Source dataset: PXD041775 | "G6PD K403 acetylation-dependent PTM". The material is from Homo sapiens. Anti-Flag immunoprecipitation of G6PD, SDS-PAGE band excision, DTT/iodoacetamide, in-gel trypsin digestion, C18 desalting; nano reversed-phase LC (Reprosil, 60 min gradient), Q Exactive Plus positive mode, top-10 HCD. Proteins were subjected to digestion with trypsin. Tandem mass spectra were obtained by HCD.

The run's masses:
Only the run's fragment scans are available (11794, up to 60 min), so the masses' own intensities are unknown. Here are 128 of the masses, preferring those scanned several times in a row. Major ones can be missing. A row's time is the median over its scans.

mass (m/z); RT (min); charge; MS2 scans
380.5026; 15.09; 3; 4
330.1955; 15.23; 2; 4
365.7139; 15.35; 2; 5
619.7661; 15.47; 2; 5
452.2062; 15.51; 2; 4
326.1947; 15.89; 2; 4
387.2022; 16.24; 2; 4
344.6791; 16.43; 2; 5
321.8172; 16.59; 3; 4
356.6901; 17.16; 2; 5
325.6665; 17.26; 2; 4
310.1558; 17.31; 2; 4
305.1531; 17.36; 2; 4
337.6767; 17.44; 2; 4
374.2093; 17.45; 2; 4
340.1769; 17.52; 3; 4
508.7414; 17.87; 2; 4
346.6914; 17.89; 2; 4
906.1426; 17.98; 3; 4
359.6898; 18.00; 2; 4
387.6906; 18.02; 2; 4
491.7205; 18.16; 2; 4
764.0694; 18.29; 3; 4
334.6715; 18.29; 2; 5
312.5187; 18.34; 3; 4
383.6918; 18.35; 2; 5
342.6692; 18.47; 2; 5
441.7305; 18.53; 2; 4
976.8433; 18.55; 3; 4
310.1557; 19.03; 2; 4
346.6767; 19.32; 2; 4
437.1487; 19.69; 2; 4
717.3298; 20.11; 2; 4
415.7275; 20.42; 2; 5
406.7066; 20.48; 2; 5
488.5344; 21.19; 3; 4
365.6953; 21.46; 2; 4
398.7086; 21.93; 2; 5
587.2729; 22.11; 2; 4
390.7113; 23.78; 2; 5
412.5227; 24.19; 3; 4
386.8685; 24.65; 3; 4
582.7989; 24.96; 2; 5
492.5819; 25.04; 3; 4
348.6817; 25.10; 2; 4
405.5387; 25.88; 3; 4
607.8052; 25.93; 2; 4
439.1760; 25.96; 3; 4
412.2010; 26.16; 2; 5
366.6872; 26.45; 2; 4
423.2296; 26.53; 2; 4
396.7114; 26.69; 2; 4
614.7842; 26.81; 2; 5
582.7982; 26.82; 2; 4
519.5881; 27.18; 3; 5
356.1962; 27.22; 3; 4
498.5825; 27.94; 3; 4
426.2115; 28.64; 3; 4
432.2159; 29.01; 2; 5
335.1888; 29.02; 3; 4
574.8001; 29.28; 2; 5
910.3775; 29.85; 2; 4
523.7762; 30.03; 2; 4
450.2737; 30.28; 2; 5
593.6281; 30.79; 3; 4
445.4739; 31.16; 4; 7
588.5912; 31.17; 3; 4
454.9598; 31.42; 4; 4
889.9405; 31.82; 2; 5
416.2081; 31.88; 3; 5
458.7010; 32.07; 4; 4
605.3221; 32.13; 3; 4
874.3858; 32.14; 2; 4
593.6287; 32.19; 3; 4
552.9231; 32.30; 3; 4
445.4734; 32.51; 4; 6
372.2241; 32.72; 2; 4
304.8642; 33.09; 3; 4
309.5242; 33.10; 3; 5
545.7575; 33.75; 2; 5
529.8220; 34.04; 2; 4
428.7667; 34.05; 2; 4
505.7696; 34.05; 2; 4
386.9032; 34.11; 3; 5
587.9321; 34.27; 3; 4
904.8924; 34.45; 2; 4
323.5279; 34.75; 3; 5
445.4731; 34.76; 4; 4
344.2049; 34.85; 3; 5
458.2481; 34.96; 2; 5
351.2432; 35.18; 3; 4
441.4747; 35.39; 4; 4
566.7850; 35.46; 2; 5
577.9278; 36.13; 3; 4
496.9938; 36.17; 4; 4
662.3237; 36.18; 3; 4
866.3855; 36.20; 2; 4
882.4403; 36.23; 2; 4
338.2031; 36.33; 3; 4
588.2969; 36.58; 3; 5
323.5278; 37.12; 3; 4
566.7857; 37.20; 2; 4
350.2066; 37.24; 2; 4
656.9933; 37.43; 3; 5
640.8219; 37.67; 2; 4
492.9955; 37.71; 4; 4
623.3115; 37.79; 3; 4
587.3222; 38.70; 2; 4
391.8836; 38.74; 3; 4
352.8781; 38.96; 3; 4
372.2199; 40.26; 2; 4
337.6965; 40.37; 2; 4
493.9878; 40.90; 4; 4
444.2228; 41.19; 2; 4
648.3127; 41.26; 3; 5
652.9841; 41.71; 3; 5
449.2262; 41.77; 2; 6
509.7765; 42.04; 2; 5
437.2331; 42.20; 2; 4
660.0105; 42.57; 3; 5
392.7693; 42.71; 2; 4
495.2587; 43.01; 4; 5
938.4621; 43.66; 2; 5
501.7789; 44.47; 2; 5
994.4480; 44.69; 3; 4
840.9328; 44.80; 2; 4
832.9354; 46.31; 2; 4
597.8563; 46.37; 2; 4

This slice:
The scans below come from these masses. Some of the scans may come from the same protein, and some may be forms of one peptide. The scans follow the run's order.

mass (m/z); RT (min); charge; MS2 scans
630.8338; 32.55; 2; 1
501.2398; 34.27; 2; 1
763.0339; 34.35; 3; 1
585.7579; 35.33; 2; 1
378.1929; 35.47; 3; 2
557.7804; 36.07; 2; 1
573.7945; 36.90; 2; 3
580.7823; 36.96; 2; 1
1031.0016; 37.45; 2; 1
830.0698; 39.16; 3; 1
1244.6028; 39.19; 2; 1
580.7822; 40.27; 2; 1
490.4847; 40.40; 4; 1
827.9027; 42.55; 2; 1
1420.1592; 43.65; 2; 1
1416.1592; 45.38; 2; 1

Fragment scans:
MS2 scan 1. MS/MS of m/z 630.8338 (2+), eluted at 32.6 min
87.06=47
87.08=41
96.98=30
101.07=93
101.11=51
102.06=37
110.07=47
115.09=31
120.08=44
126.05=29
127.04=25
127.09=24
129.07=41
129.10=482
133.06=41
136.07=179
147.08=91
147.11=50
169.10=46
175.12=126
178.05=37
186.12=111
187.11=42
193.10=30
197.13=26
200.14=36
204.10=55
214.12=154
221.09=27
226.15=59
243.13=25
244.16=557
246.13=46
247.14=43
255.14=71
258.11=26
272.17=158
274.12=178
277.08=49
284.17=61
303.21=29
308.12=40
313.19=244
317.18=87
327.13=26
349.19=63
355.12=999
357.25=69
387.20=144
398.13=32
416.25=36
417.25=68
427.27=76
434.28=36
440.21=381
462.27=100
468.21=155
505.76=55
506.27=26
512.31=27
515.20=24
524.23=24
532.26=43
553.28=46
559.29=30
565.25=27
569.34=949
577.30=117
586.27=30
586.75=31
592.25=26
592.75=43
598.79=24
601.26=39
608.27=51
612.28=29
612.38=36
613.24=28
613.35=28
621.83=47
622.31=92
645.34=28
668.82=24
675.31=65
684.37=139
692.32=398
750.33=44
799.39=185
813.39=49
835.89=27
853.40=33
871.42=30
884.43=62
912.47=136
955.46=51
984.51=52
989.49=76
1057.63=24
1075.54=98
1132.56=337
Peak identities: 101.11 = a1, 136.07 = imm. Y, 169.10 = b2-NH3, 175.12 = y1, 186.12 = b2, 255.14 = y2-NH3, 272.17 = y2, 349.19 = b3, 434.28 = a4, 462.27 = b4, 559.29 = b5-H2O, 569.34 = y5, 577.30 = b5, 621.83 = p-H2O 2+, 684.37 = y6, 692.32 = b6, 799.39 = y7, 912.47 = y8, 989.49 = b9, 1075.54 = y9, 1132.56 = y10
Assignment: KGYLDDPTVPR
Estimated confidence: very high, 99%
Alternatives: none
Source protein: Glucose-6-phosphate 1-dehydrogenase (G6PD, P11413)

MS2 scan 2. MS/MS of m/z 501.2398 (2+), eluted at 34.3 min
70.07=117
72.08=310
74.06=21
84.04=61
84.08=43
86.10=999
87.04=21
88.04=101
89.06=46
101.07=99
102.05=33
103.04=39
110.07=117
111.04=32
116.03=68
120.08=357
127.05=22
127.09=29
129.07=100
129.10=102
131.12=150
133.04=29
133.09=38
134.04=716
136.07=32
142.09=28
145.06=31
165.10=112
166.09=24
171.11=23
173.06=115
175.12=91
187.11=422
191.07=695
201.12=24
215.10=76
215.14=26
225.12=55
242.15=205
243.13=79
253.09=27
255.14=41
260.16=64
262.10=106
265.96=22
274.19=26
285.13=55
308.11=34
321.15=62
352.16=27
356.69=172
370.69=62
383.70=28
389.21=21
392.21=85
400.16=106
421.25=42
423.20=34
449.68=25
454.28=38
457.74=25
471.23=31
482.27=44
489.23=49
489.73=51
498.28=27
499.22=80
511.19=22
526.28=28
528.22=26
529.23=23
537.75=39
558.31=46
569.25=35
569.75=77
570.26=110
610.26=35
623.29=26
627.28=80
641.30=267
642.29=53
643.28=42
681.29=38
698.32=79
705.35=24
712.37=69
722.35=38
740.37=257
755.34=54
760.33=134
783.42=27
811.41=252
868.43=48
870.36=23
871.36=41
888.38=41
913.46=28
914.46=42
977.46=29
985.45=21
Peak identities: 72.08 = imm. V, 84.04 = imm. Q-NH3, 86.10 = imm. L/I, 88.04 = imm. D, 101.07 = imm. Q, 110.07 = imm. H, 116.03 = y1-H2O, 120.08 = imm. F, 129.07 = internal-AG, 134.04 = y1, 171.11 = internal-VA, 173.06 = y2-H2O, 187.11 = internal-DV-CO, 191.07 = y2, 215.10 = internal-DV, 225.12 = b2-NH3, 242.15 = b2, 253.09 = internal-HD, 262.10 = y3, 285.13 = internal-FH, 321.15 = b5 2+, 352.16 = internal-HDV, 370.69 = b6 2+, 389.21 = b3, 400.16 = internal-FHD, 423.20 = internal-HDVA, 498.28 = a4, 499.22 = internal-FHDV, 526.28 = b4, 528.22 = internal-QFHD, 623.29 = b5-H2O, 641.30 = b5, 712.37 = a6, 722.35 = b6-H2O, 740.37 = b6, 760.33 = y7, 811.41 = b7, 868.43 = b8, 871.36 = y8-NH3, 888.38 = y8
Assignment: LQFHDVAGD
Estimated confidence: very high, 99%
Alternatives: none
Source protein: Glucose-6-phosphate 1-dehydrogenase (G6PD, P11413)

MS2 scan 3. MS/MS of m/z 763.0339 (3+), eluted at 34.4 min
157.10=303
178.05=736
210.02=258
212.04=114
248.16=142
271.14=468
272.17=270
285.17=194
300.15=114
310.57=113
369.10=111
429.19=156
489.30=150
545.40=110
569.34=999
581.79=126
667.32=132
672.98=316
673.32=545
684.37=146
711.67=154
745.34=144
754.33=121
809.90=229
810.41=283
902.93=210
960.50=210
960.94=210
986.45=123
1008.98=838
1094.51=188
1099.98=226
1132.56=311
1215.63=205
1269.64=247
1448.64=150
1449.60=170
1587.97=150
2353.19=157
Relative to scan 1, this peptide measures about 1026.43 Da heavier. The peaks in common include that scan's y2, y5, y6 and y10.
Peak identities: 157.10 = b2, 271.14 = b3, 272.17 = y2, 285.17 = y5 2+, 569.34 = y5, 684.37 = y6, 809.90 = y15 2+, 902.93 = y17 2+, 1008.98 = y19 2+, 1094.51 = y21 2+, 1132.56 = y10
Assignment: VGNPDGEGEATKGYLDDPTVPR
Estimated confidence: high, 90%
Alternatives: none
Source protein: Glucose-6-phosphate 1-dehydrogenase (G6PD, P11413)

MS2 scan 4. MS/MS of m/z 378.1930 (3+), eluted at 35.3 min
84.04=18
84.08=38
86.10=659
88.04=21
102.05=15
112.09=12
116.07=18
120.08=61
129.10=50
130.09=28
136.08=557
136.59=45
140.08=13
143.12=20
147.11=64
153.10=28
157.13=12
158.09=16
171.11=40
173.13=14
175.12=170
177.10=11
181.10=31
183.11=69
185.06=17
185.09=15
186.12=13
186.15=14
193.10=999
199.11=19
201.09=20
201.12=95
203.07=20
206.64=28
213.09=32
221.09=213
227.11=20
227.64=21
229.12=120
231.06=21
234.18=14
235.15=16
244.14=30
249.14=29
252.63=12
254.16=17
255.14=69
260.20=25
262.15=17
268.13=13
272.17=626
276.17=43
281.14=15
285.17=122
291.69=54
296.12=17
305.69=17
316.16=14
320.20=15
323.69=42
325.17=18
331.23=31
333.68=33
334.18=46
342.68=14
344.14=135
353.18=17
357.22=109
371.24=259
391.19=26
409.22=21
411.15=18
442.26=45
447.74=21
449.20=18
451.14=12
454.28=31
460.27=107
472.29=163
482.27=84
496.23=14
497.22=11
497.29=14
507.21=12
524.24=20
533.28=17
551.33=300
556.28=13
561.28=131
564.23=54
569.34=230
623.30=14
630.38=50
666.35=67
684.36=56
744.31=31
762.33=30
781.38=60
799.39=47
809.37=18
Compared with scan 1, this peptide measures about 128.10 Da lighter. The peaks in common include scan 1's y1, y2, y5, y6 and y7. Moved by the same mass: scan 1's b3 to 221.09 (b2 here), b4 to 334.18 (b3 here), b5 to 449.20 (b4 here), b6 to 564.23 (b5 here).
Peak identities: 86.10 = imm. L/I, 88.04 = imm. D, 112.09 = imm. R-NH3, 136.08 = imm. Y, 136.59 = y2 2+, 158.09 = y1-NH3, 171.11 = internal-PT-CO, 173.13 = internal-TV-CO, 175.12 = y1, 181.10 = internal-PT-H2O, 183.11 = internal-TV-H2O, 185.09 = internal-DP-CO, 186.12 = y3 2+, 193.10 = a2, 199.11 = internal-PT, 201.12 = internal-TV, 203.07 = internal-DD-CO, 213.09 = internal-DP, 221.09 = b2, 227.64 = y4-H2O 2+, 229.12 = internal-LD, 231.06 = internal-DD, 254.16 = y2-H2O, 255.14 = y2-NH3, 272.17 = y2, 276.17 = y5-H2O 2+, 285.17 = y5 2+, 316.16 = b3-H2O, 333.68 = y6-H2O 2+, 334.18 = b3, 342.68 = y6 2+, 344.14 = internal-LDD, 371.24 = y3, 391.19 = y7-H2O 2+, 447.74 = y8-H2O 2+, 449.20 = b4, 454.28 = y4-H2O, 472.29 = y4, 507.21 = internal-YLDD, 551.33 = y5-H2O, 564.23 = b5, 569.34 = y5, 666.35 = y6-H2O, 684.36 = y6, 744.31 = b7-H2O, 762.33 = b7, 781.38 = y7-H2O, 799.39 = y7
Assignment: GYLDDPTVPR
Estimated confidence: very high, 99%
Alternatives: none
Source protein: Glucose-6-phosphate 1-dehydrogenase (G6PD, P11413)
Likely interfering peptide: SRLM[Oxidation]GLEALK, 3+, precursor 378.55. Ions: 147.11 = y1, 244.14 = b2, 260.20 = y2, 331.23 = y3, 460.27 = y4, 561.28 = b5, 630.38 = y6

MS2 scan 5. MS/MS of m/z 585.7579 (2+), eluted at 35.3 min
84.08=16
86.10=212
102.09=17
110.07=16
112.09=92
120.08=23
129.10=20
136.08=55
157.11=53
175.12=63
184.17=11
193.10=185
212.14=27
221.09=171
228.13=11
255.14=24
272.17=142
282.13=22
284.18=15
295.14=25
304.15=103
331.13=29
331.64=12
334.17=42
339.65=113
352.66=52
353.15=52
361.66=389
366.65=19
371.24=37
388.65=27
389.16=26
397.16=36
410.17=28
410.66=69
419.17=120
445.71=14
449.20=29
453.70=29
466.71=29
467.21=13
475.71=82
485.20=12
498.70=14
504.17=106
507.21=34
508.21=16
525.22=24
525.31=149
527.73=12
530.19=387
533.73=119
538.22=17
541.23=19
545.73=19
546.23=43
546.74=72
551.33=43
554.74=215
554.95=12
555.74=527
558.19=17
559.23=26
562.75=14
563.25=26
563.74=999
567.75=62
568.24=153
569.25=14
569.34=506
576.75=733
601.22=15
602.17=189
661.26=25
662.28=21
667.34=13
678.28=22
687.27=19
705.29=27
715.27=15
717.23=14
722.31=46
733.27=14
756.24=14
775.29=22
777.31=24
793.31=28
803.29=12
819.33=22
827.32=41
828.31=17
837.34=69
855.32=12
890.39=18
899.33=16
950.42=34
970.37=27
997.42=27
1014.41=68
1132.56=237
Against scan 4, the neutral mass is about 37.94 Da heavier. Recurring here: scan 4's b2, b3, b4, y1, y2, y3 and y5. Shifted by that mass, divided by the ion's charge: that scan's b5 to 602.17, y6 to 722.31, y6 2+ to 361.66, y7 to 837.34.
Peak identities: 86.10 = imm. L/I, 112.09 = imm. R-NH3, 136.08 = imm. Y, 157.11 = y1-H2O, 175.12 = y1, 193.10 = a2, 221.09 = b2, 255.14 = y2-NH3, 272.17 = y2, 334.17 = b3, 352.66 = y6-H2O 2+, 353.15 = y6-NH3 2+, 361.66 = y6 2+, 371.24 = y3, 410.17 = y7-H2O 2+, 410.66 = y7-NH3 2+, 419.17 = y7 2+, 449.20 = b4, 466.71 = y8-H2O 2+, 475.71 = y8 2+, 551.33 = y5-H2O, 569.34 = y5, 576.75 = p-H2O 2+, 602.17 = b5, 705.29 = y6-NH3, 722.31 = y6, 819.33 = y7-H2O, 837.34 = y7, 950.42 = y8
Assignment: GYLDDPTVPR with a calcium ion in place of two protons (+37.947 Da); the site is not settled
Estimated confidence: high, 90%
Alternatives: none
Source protein: Glucose-6-phosphate 1-dehydrogenase (G6PD, P11413)

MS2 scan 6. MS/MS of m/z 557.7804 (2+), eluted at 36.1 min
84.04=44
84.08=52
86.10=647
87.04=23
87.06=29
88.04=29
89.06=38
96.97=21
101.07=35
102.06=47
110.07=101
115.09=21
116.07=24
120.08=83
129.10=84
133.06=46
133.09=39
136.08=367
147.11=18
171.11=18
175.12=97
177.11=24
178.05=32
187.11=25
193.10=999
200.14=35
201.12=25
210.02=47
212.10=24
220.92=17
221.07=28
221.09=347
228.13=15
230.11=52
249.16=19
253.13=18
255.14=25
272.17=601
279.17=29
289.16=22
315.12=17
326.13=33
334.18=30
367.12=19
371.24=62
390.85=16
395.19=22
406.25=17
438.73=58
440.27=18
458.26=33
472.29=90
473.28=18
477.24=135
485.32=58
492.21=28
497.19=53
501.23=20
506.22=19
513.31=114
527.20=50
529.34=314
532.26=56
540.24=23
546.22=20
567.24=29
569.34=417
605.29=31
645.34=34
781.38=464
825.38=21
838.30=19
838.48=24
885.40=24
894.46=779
Peak identities: 86.10 = imm. L/I, 88.04 = imm. D, 136.08 = imm. Y, 175.12 = y1, 193.10 = a2, 201.12 = internal-TV, 221.09 = b2, 255.14 = y2-NH3, 272.17 = y2, 326.13 = internal-LD[Dehydrated]D, 334.18 = b3, 371.24 = y3, 438.73 = y8-H2O 2+, 472.29 = y4, 546.22 = b5, 569.34 = y5, 781.38 = y7, 825.38 = b8-H2O, 894.46 = y8
Assignment: GYLD[Dehydrated]DPTVPR
Estimated confidence: low, 45%
Alternatives: GYLDD[Dehydrated]PTVPR (low, 45%)
Source protein: Glucose-6-phosphate 1-dehydrogenase (G6PD, P11413)

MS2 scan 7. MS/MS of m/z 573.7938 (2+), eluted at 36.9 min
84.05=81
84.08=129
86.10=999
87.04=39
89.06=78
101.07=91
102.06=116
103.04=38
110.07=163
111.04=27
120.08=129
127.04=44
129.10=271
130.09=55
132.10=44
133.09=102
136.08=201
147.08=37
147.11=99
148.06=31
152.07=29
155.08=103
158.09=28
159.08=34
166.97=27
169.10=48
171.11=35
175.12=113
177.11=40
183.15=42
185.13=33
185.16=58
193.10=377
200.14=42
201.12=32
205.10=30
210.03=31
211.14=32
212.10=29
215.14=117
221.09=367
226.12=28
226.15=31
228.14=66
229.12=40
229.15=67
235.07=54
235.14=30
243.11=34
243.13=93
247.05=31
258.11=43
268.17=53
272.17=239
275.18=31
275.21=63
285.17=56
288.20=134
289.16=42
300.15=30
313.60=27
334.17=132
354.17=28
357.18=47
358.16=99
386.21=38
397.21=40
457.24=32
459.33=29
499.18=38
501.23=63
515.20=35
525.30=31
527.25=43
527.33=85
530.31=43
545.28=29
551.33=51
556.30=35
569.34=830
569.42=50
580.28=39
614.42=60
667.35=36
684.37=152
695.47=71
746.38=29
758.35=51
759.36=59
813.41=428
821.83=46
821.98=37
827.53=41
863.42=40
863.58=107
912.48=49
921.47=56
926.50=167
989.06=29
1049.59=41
Peak identities: nothing assigned
Assignment: not identified

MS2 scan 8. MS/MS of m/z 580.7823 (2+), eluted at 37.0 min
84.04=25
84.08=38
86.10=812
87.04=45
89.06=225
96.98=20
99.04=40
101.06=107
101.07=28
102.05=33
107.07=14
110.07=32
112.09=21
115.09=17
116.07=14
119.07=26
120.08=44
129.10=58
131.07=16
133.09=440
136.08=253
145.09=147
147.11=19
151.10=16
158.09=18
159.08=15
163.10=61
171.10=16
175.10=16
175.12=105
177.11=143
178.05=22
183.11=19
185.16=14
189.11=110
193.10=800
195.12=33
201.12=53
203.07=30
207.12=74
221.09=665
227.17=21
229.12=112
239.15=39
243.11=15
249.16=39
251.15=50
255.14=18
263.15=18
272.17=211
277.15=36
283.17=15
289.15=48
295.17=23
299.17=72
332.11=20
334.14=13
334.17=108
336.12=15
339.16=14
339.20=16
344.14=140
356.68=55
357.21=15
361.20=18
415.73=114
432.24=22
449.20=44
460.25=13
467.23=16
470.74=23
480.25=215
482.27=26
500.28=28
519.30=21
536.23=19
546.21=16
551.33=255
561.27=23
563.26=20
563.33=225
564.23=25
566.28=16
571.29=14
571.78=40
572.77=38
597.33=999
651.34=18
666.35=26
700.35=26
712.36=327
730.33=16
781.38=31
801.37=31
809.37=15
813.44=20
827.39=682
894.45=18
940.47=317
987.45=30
Compared with scan 4, the neutral mass is about 27.99 Da heavier. Shared peaks include scan 4's b2, b3, b4, y1 and y2. Moved by the same mass, divided by the ion's charge: scan 4's y4 to 500.28, y5 to 597.33, y5 2+ to 299.17, y6 to 712.36, y6 2+ to 356.68.
Peak identities: 86.10 = imm. L/I, 112.09 = imm. R-NH3, 136.08 = imm. Y, 158.09 = y1-NH3, 175.12 = y1, 193.10 = a2, 201.12 = internal-LD-CO, 221.09 = b2, 229.12 = internal-LD, 249.16 = internal-YL-CO, 255.14 = y2-NH3, 272.17 = y2, 277.15 = internal-YL, 299.17 = y5 2+, 334.17 = b3, 344.14 = internal-LDD, 356.68 = y6 2+, 449.20 = b4, 470.74 = y8 2+, 482.27 = y4-H2O, 500.28 = y4, 546.21 = b5-H2O, 571.78 = p-H2O 2+, 597.33 = y5, 712.36 = y6, 809.37 = y7-H2O, 827.39 = y7, 940.47 = y8
Assignment: GYLDDPT[Formyl]VPR
Estimated confidence: high, 90%
Alternatives: none
Source protein: Glucose-6-phosphate 1-dehydrogenase (G6PD, P11413)

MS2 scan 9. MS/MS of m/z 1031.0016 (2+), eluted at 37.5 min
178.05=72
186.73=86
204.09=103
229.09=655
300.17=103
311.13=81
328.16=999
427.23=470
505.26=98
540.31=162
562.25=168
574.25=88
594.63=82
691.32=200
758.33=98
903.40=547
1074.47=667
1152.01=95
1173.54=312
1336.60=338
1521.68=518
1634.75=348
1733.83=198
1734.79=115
Peak identities: 229.09 = b2, 300.17 = a3, 311.13 = b3-NH3, 328.16 = b3, 427.23 = b4, 505.26 = y5, 540.31 = b5, 691.32 = y7, 903.40 = y9, 1074.47 = y11, 1173.54 = y12, 1336.60 = y13, 1521.68 = y15, 1634.75 = y16, 1733.83 = y17
Assignment: NNVVLGQYVGNPDGEGEATK
Estimated confidence: very high, 99%
Alternatives: none
Source protein: Glucose-6-phosphate 1-dehydrogenase (G6PD, P11413)

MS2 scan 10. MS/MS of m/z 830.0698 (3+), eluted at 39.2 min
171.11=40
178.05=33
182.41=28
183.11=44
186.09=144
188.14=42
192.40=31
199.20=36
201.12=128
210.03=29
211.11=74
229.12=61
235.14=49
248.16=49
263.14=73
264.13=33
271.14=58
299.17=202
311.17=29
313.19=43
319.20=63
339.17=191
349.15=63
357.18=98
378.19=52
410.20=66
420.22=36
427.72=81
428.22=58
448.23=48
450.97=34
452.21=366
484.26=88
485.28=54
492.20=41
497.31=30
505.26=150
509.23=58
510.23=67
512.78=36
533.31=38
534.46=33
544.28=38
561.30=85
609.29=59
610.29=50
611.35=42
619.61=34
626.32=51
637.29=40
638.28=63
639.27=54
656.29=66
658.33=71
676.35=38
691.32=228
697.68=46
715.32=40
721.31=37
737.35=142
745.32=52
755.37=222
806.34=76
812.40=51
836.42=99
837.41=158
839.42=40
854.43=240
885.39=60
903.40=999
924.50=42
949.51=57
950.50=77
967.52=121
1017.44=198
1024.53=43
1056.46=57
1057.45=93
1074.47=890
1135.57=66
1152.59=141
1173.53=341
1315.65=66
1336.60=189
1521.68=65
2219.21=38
Compared with scan 9, the neutral mass is about 427.20 Da heavier. Shared peaks include that scan's y5, y7, y9, y11, y12, y13 and y15. Moved by the same mass: scan 9's b2 to 656.29 (b6 here), b3 to 755.37 (b7 here), b4 to 854.43 (b8 here), b5 to 967.52 (b9 here).
Peak identities: 171.11 = internal-LG, 186.09 = internal-AN, 201.12 = a2, 211.11 = b2-H2O, 229.12 = b2, 235.14 = internal-YV-CO, 248.16 = y2, 263.14 = internal-YV, 271.14 = internal-VGN, 299.17 = internal-VQA, 313.19 = internal-NVV, 319.20 = y3, 339.17 = b3-H2O, 349.15 = internal-GQY, 357.18 = b3, 410.20 = b4-H2O, 428.22 = b4, 452.21 = y9 2+, 505.26 = y5, 509.23 = y10 2+, 638.28 = b6-H2O, 639.27 = b6-NH3, 656.29 = b6, 691.32 = y7, 737.35 = b7-H2O, 755.37 = b7, 806.34 = y8, 836.42 = b8-H2O, 837.41 = b8-NH3, 854.43 = b8, 885.39 = y9-H2O, 903.40 = y9, 949.51 = b9-H2O, 950.50 = b9-NH3, 967.52 = b9, 1017.44 = y10, 1024.53 = b10, 1056.46 = y11-H2O, 1057.45 = y11-NH3, 1074.47 = y11, 1135.57 = b11-NH3, 1152.59 = b11, 1173.53 = y12, 1315.65 = b12, 1336.60 = y13, 1521.68 = y15
Assignment: EVQANNVVLGQYVGNPDGEGEATK
Estimated confidence: very high, 99%
Alternatives: none
Source protein: Glucose-6-phosphate 1-dehydrogenase (G6PD, P11413)

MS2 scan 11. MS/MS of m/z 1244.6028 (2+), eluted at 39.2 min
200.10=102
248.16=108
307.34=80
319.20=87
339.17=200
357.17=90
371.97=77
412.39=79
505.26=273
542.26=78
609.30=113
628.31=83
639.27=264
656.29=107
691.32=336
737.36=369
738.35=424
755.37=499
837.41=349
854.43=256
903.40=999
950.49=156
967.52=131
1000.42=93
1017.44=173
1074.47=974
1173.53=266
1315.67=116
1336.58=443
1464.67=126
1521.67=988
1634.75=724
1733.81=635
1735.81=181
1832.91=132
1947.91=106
The same neutral mass as scan 10, in a different charge state and at about the same time. The peaks in common include that scan's y5, y7, y9, y10, y11, y12, y13 and y15.
Peak identities: 200.10 = internal-QA, 248.16 = y2, 319.20 = y3, 339.17 = b3-H2O, 357.17 = b3, 505.26 = y5, 542.26 = b5, 639.27 = b6-NH3, 656.29 = b6, 691.32 = y7, 737.36 = b7-H2O, 738.35 = b7-NH3, 755.37 = b7, 837.41 = b8-NH3, 854.43 = b8, 903.40 = y9, 950.49 = b9-NH3, 967.52 = b9, 1000.42 = y10-NH3, 1017.44 = y10, 1074.47 = y11, 1173.53 = y12, 1315.67 = b12, 1336.58 = y13, 1464.67 = y14, 1521.67 = y15, 1634.75 = y16, 1733.81 = y17, 1832.91 = y18
Assignment: EVQANNVVLGQYVGNPDGEGEATK
Estimated confidence: very high, 99%
Alternatives: none
Source protein: Glucose-6-phosphate 1-dehydrogenase (G6PD, P11413)

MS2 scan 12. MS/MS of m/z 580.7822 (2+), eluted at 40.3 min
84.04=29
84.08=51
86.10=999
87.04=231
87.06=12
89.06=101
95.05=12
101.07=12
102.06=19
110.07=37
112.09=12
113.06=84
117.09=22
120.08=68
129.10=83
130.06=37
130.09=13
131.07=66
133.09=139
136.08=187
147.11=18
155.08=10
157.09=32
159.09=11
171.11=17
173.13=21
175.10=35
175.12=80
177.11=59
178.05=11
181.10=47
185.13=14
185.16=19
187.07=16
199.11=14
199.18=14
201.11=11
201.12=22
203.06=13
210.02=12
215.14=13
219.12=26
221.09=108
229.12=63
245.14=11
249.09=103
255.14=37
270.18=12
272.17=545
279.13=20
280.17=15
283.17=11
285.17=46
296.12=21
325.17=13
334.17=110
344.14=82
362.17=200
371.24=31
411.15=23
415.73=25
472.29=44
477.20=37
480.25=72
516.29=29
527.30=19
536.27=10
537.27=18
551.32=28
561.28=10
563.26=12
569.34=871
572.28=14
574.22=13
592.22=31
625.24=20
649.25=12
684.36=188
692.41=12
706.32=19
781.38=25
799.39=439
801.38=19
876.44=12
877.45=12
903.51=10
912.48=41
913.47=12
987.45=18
Relative to scan 4, the neutral mass is about 27.99 Da heavier. Shared peaks include that scan's y1, y2, y3, y4, y5, y5 2+, y6 and y7. Shifted by that mass: that scan's b2 to 249.09, b3 to 362.17, b4 to 477.20, b5 to 592.22.
Peak identities: 86.10 = imm. L/I, 112.09 = imm. R-NH3, 136.08 = imm. Y, 171.11 = internal-PT-CO, 173.13 = internal-TV-CO, 175.12 = y1, 181.10 = internal-PT-H2O, 199.11 = internal-PT, 201.12 = internal-TV, 221.09 = a2, 229.12 = internal-LD, 249.09 = b2, 255.14 = y2-NH3, 272.17 = y2, 285.17 = y5 2+, 334.17 = a3, 344.14 = internal-LDD, 362.17 = b3, 371.24 = y3, 472.29 = y4, 477.20 = b4, 551.32 = y5-H2O, 569.34 = y5, 592.22 = b5, 684.36 = y6, 781.38 = y7-H2O, 799.39 = y7, 912.48 = y8
Assignment: [Formyl]-GYLDDPTVPR
Estimated confidence: high, 90%
Alternatives: none
Source protein: Glucose-6-phosphate 1-dehydrogenase (G6PD, P11413)

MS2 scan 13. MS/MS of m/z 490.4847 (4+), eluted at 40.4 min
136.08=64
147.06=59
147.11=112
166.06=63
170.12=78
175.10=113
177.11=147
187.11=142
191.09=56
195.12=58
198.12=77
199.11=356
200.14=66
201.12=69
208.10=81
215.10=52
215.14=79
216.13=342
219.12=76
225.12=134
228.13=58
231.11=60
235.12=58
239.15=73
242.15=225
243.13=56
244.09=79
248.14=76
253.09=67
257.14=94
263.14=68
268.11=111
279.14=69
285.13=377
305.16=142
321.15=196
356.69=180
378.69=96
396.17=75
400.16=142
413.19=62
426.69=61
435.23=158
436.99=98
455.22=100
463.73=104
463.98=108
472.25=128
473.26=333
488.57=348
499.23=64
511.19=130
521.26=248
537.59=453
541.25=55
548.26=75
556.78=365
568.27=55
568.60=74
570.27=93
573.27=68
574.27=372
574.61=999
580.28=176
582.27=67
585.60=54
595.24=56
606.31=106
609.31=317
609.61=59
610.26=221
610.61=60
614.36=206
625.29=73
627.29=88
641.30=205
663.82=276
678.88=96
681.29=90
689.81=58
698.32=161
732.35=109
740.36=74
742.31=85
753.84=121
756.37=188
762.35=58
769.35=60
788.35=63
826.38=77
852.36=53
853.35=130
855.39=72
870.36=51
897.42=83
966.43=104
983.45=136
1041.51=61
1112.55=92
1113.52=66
Peak identities: nothing assigned
Assignment: no peptide assigned

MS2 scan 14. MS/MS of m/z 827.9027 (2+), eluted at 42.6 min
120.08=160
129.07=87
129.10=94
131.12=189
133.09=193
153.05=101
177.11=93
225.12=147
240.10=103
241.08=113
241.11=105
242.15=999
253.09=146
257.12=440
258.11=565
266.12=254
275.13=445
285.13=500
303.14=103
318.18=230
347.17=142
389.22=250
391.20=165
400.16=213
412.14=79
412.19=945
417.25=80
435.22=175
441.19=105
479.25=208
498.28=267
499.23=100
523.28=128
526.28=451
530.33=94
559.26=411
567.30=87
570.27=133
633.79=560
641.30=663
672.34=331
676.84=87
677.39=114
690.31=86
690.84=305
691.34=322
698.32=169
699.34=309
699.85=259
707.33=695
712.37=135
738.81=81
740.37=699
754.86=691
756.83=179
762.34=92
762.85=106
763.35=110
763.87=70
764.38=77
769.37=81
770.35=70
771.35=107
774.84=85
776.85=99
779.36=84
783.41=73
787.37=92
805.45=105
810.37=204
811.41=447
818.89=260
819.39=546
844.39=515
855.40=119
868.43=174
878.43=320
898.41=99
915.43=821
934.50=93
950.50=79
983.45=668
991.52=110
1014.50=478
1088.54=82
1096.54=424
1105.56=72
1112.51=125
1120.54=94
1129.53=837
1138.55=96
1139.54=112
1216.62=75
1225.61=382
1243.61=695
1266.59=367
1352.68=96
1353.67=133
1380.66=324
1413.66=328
Against scan 2, this peptide measures about 653.33 Da heavier. Shared peaks include that scan's b2, b3, b4, b5, b6, b7 and b8. Moved by the same mass: scan 2's y1 to 787.37 (y6 here), y2 to 844.39 (y7 here), y3 to 915.43 (y8 here), y7 to 1413.66 (y12 here).
Peak identities: 120.08 = imm. F, 129.07 = y1-H2O, 225.12 = b2-NH3, 242.15 = b2, 253.09 = internal-HD, 258.11 = y2-NH3, 266.12 = internal-HQ, 275.13 = y2, 285.13 = internal-FH, 389.22 = b3, 400.16 = internal-FHD, 412.19 = y3, 498.28 = a4, 499.23 = internal-FHDV, 526.28 = b4, 559.26 = y4, 633.79 = y11 2+, 641.30 = b5, 672.34 = y5, 690.84 = b12 2+, 691.34 = b12 2+ isotope, 698.32 = y12-H2O 2+, 707.33 = y12 2+, 712.37 = a6, 740.37 = b6, 754.86 = b13 2+, 762.85 = y13-NH3 2+, 763.35 = y13-NH3 2+ isotope, 770.35 = y6-NH3, 771.35 = y13 2+, 783.41 = a7, 787.37 = y6, 811.41 = b7, 818.89 = p-H2O 2+, 819.39 = p-NH3 2+, 844.39 = y7, 868.43 = b8, 915.43 = y8, 983.45 = b9, 1014.50 = y9, 1096.54 = b10, 1112.51 = y10-NH3, 1129.53 = y10, 1225.61 = b11-H2O, 1243.61 = b11, 1266.59 = y11, 1380.66 = b12, 1413.66 = y12
Assignment: LQFHDVAGDIFHQQ
Estimated confidence: very high, 99%
Alternatives: none
Source protein: Glucose-6-phosphate 1-dehydrogenase (G6PD, P11413)

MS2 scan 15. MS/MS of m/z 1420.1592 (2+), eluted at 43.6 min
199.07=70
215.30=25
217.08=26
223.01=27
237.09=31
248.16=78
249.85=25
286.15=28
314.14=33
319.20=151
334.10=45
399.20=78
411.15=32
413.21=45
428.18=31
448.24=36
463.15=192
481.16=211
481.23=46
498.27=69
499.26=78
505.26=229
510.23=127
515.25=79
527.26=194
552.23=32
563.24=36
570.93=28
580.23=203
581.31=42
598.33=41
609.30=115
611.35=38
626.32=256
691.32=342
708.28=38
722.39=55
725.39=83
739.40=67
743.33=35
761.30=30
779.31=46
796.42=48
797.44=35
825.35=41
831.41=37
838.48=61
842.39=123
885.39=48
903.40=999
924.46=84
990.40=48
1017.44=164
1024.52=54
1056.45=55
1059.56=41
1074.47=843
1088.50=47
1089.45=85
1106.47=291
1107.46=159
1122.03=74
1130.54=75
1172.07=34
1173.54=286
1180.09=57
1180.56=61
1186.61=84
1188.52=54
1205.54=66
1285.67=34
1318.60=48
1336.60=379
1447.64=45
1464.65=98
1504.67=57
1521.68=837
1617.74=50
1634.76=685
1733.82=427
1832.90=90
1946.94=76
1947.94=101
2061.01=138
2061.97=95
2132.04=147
Compared with scan 11, the neutral mass is about 351.11 Da heavier. The peaks in common include that scan's y11, y12, y13, y14, y15, y16, y17 and y18. Moved by the same mass: that scan's b3 to 708.28 (b6 here), b7 to 1106.47 (b10 here), b8 to 1205.54 (b11 here).
Peak identities: 199.07 = internal-SE-H2O, 217.08 = internal-SE, 237.09 = a2, 248.16 = y2, 314.14 = internal-QAN, 319.20 = y3, 334.10 = b3-H2O, 399.20 = internal-ANNV, 413.21 = internal-VQAN, 428.18 = internal-QANN, 448.24 = y4, 463.15 = b4-H2O, 481.16 = b4, 505.26 = y5, 580.23 = b5, 691.32 = y7, 708.28 = b6, 779.31 = b7, 885.39 = y9-H2O, 903.40 = y9, 1017.44 = y10, 1056.45 = y11-H2O, 1074.47 = y11, 1089.45 = b10-NH3, 1106.47 = b10, 1122.03 = y22-NH3 2+, 1130.54 = y22 2+, 1173.54 = y12, 1180.09 = y23 2+, 1188.52 = b11-NH3, 1205.54 = b11, 1318.60 = y13-H2O, 1336.60 = y13, 1447.64 = y14-NH3, 1464.65 = y14, 1521.68 = y15, 1617.74 = y16-NH3, 1634.76 = y16, 1733.82 = y17, 1832.90 = y18, 1946.94 = y19, 1947.94 = y19 isotope, 2132.04 = y21
Assignment: C[Trioxidation]ISEVQANNVVLGQYVGNPDGEGEATK
Estimated confidence: high, 85%
Alternatives: other (very low, 15%)
Source protein: Glucose-6-phosphate 1-dehydrogenase (G6PD, P11413)

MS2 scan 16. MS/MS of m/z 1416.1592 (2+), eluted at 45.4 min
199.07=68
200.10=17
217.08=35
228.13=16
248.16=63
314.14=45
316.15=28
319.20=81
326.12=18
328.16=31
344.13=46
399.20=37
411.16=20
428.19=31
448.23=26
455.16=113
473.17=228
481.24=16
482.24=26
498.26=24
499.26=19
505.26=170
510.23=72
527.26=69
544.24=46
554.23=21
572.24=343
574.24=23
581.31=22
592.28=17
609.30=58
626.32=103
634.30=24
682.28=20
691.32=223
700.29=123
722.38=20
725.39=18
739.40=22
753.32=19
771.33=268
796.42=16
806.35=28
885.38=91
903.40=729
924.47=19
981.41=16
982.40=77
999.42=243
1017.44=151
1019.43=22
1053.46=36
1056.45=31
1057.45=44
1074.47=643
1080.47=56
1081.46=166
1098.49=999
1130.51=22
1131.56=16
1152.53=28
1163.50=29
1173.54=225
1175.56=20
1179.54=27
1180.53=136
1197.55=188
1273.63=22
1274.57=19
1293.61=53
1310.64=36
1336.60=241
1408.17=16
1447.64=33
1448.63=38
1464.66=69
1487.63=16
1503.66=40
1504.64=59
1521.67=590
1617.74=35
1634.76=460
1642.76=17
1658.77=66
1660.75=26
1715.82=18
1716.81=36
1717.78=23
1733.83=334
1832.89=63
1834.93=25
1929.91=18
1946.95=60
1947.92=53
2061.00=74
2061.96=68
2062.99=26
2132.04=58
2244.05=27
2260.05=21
Against scan 15, the neutral mass is about 8.00 Da lighter. The peaks in common include scan 15's y13, y14, y15, y16, y17, y18, y19 and y21. Shifted by that mass: scan 15's b4 to 473.17, b5 to 572.24, b7 to 771.33, b10 to 1098.49, b11 to 1197.55.
Peak identities: 199.07 = internal-SE-H2O, 200.10 = internal-QA, 217.08 = internal-SE, 228.13 = internal-VQ, 248.16 = y2, 314.14 = internal-QAN, 316.15 = internal-SEV, 319.20 = y3, 326.12 = b3-H2O, 328.16 = internal-NNV, 344.13 = b3, 399.20 = internal-ANNV, 428.19 = internal-QANN, 448.23 = y4, 455.16 = b4-H2O, 473.17 = b4, 505.26 = y5, 544.24 = a5, 554.23 = b5-H2O, 572.24 = b5, 634.30 = y6, 691.32 = y7, 700.29 = b6, 753.32 = b7-H2O, 771.33 = b7, 806.35 = y8, 885.38 = b8, 903.40 = y9, 981.41 = b9-H2O, 982.40 = b9-NH3, 999.42 = b9, 1017.44 = y10, 1056.45 = y11-H2O, 1057.45 = y11-NH3, 1074.47 = y11, 1080.47 = b10-H2O, 1081.46 = b10-NH3, 1098.49 = b10, 1173.54 = y12, 1179.54 = b11-H2O, 1180.53 = b11-NH3, 1197.55 = b11, 1293.61 = b12-NH3, 1310.64 = b12, 1336.60 = y13, 1447.64 = y14-NH3, 1464.66 = y14, 1503.66 = y15-H2O, 1504.64 = y15-NH3, 1521.67 = y15, 1617.74 = y16-NH3, 1634.76 = y16, 1658.77 = b15, 1715.82 = y17-H2O, 1716.81 = y17-NH3, 1733.83 = y17, 1832.89 = y18, 1929.91 = y19-NH3, 1946.95 = y19, 2061.00 = y20, 2132.04 = y21
Assignment: C[Pyro-carbamidomethyl]ISEVQANNVVLGQYVGNPDGEGEATK
Estimated confidence: moderate, 70%
Alternatives: other (very low, 30%)
Source protein: Glucose-6-phosphate 1-dehydrogenase (G6PD, P11413), if the peptide is right

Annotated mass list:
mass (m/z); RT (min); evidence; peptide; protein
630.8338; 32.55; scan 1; KGYLDDPTVPR; G6PD
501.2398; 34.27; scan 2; LQFHDVAGD; G6PD
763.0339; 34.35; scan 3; VGNPDGEGEATKGYLDDPTVPR; G6PD
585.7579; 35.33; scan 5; GYLDDPTVPR with a calcium ion in place of two protons (+37.947 Da); the site is not settled; G6PD
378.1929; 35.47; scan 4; GYLDDPTVPR; G6PD
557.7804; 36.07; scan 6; GYLD[Dehydrated]DPTVPR (site uncertain); G6PD
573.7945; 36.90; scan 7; unknown; -
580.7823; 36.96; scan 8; GYLDDPT[Formyl]VPR; G6PD
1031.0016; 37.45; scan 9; NNVVLGQYVGNPDGEGEATK; G6PD
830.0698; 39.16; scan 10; EVQANNVVLGQYVGNPDGEGEATK; G6PD
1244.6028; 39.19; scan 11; EVQANNVVLGQYVGNPDGEGEATK; G6PD
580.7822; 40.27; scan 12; [Formyl]-GYLDDPTVPR; G6PD
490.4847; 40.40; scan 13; unknown; -
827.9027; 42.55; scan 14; LQFHDVAGDIFHQQ; G6PD
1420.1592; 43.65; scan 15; C[Trioxidation]ISEVQANNVVLGQYVGNPDGEGEATK; G6PD
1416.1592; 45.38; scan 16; C[Pyro-carbamidomethyl]ISEVQANNVVLGQYVGNPDGEGEATK (uncertain); G6PD, if the peptide is right

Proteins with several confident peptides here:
- Scans 1, 2, 3, 4, 5, 6, 8, 9, 10, 11, 12, 14 and 15: 8 peptides of Glucose-6-phosphate 1-dehydrogenase (G6PD, P11413). These scans cover residues 294-330 and 371-384 of its 515 residues. Scan 16 may belong here too.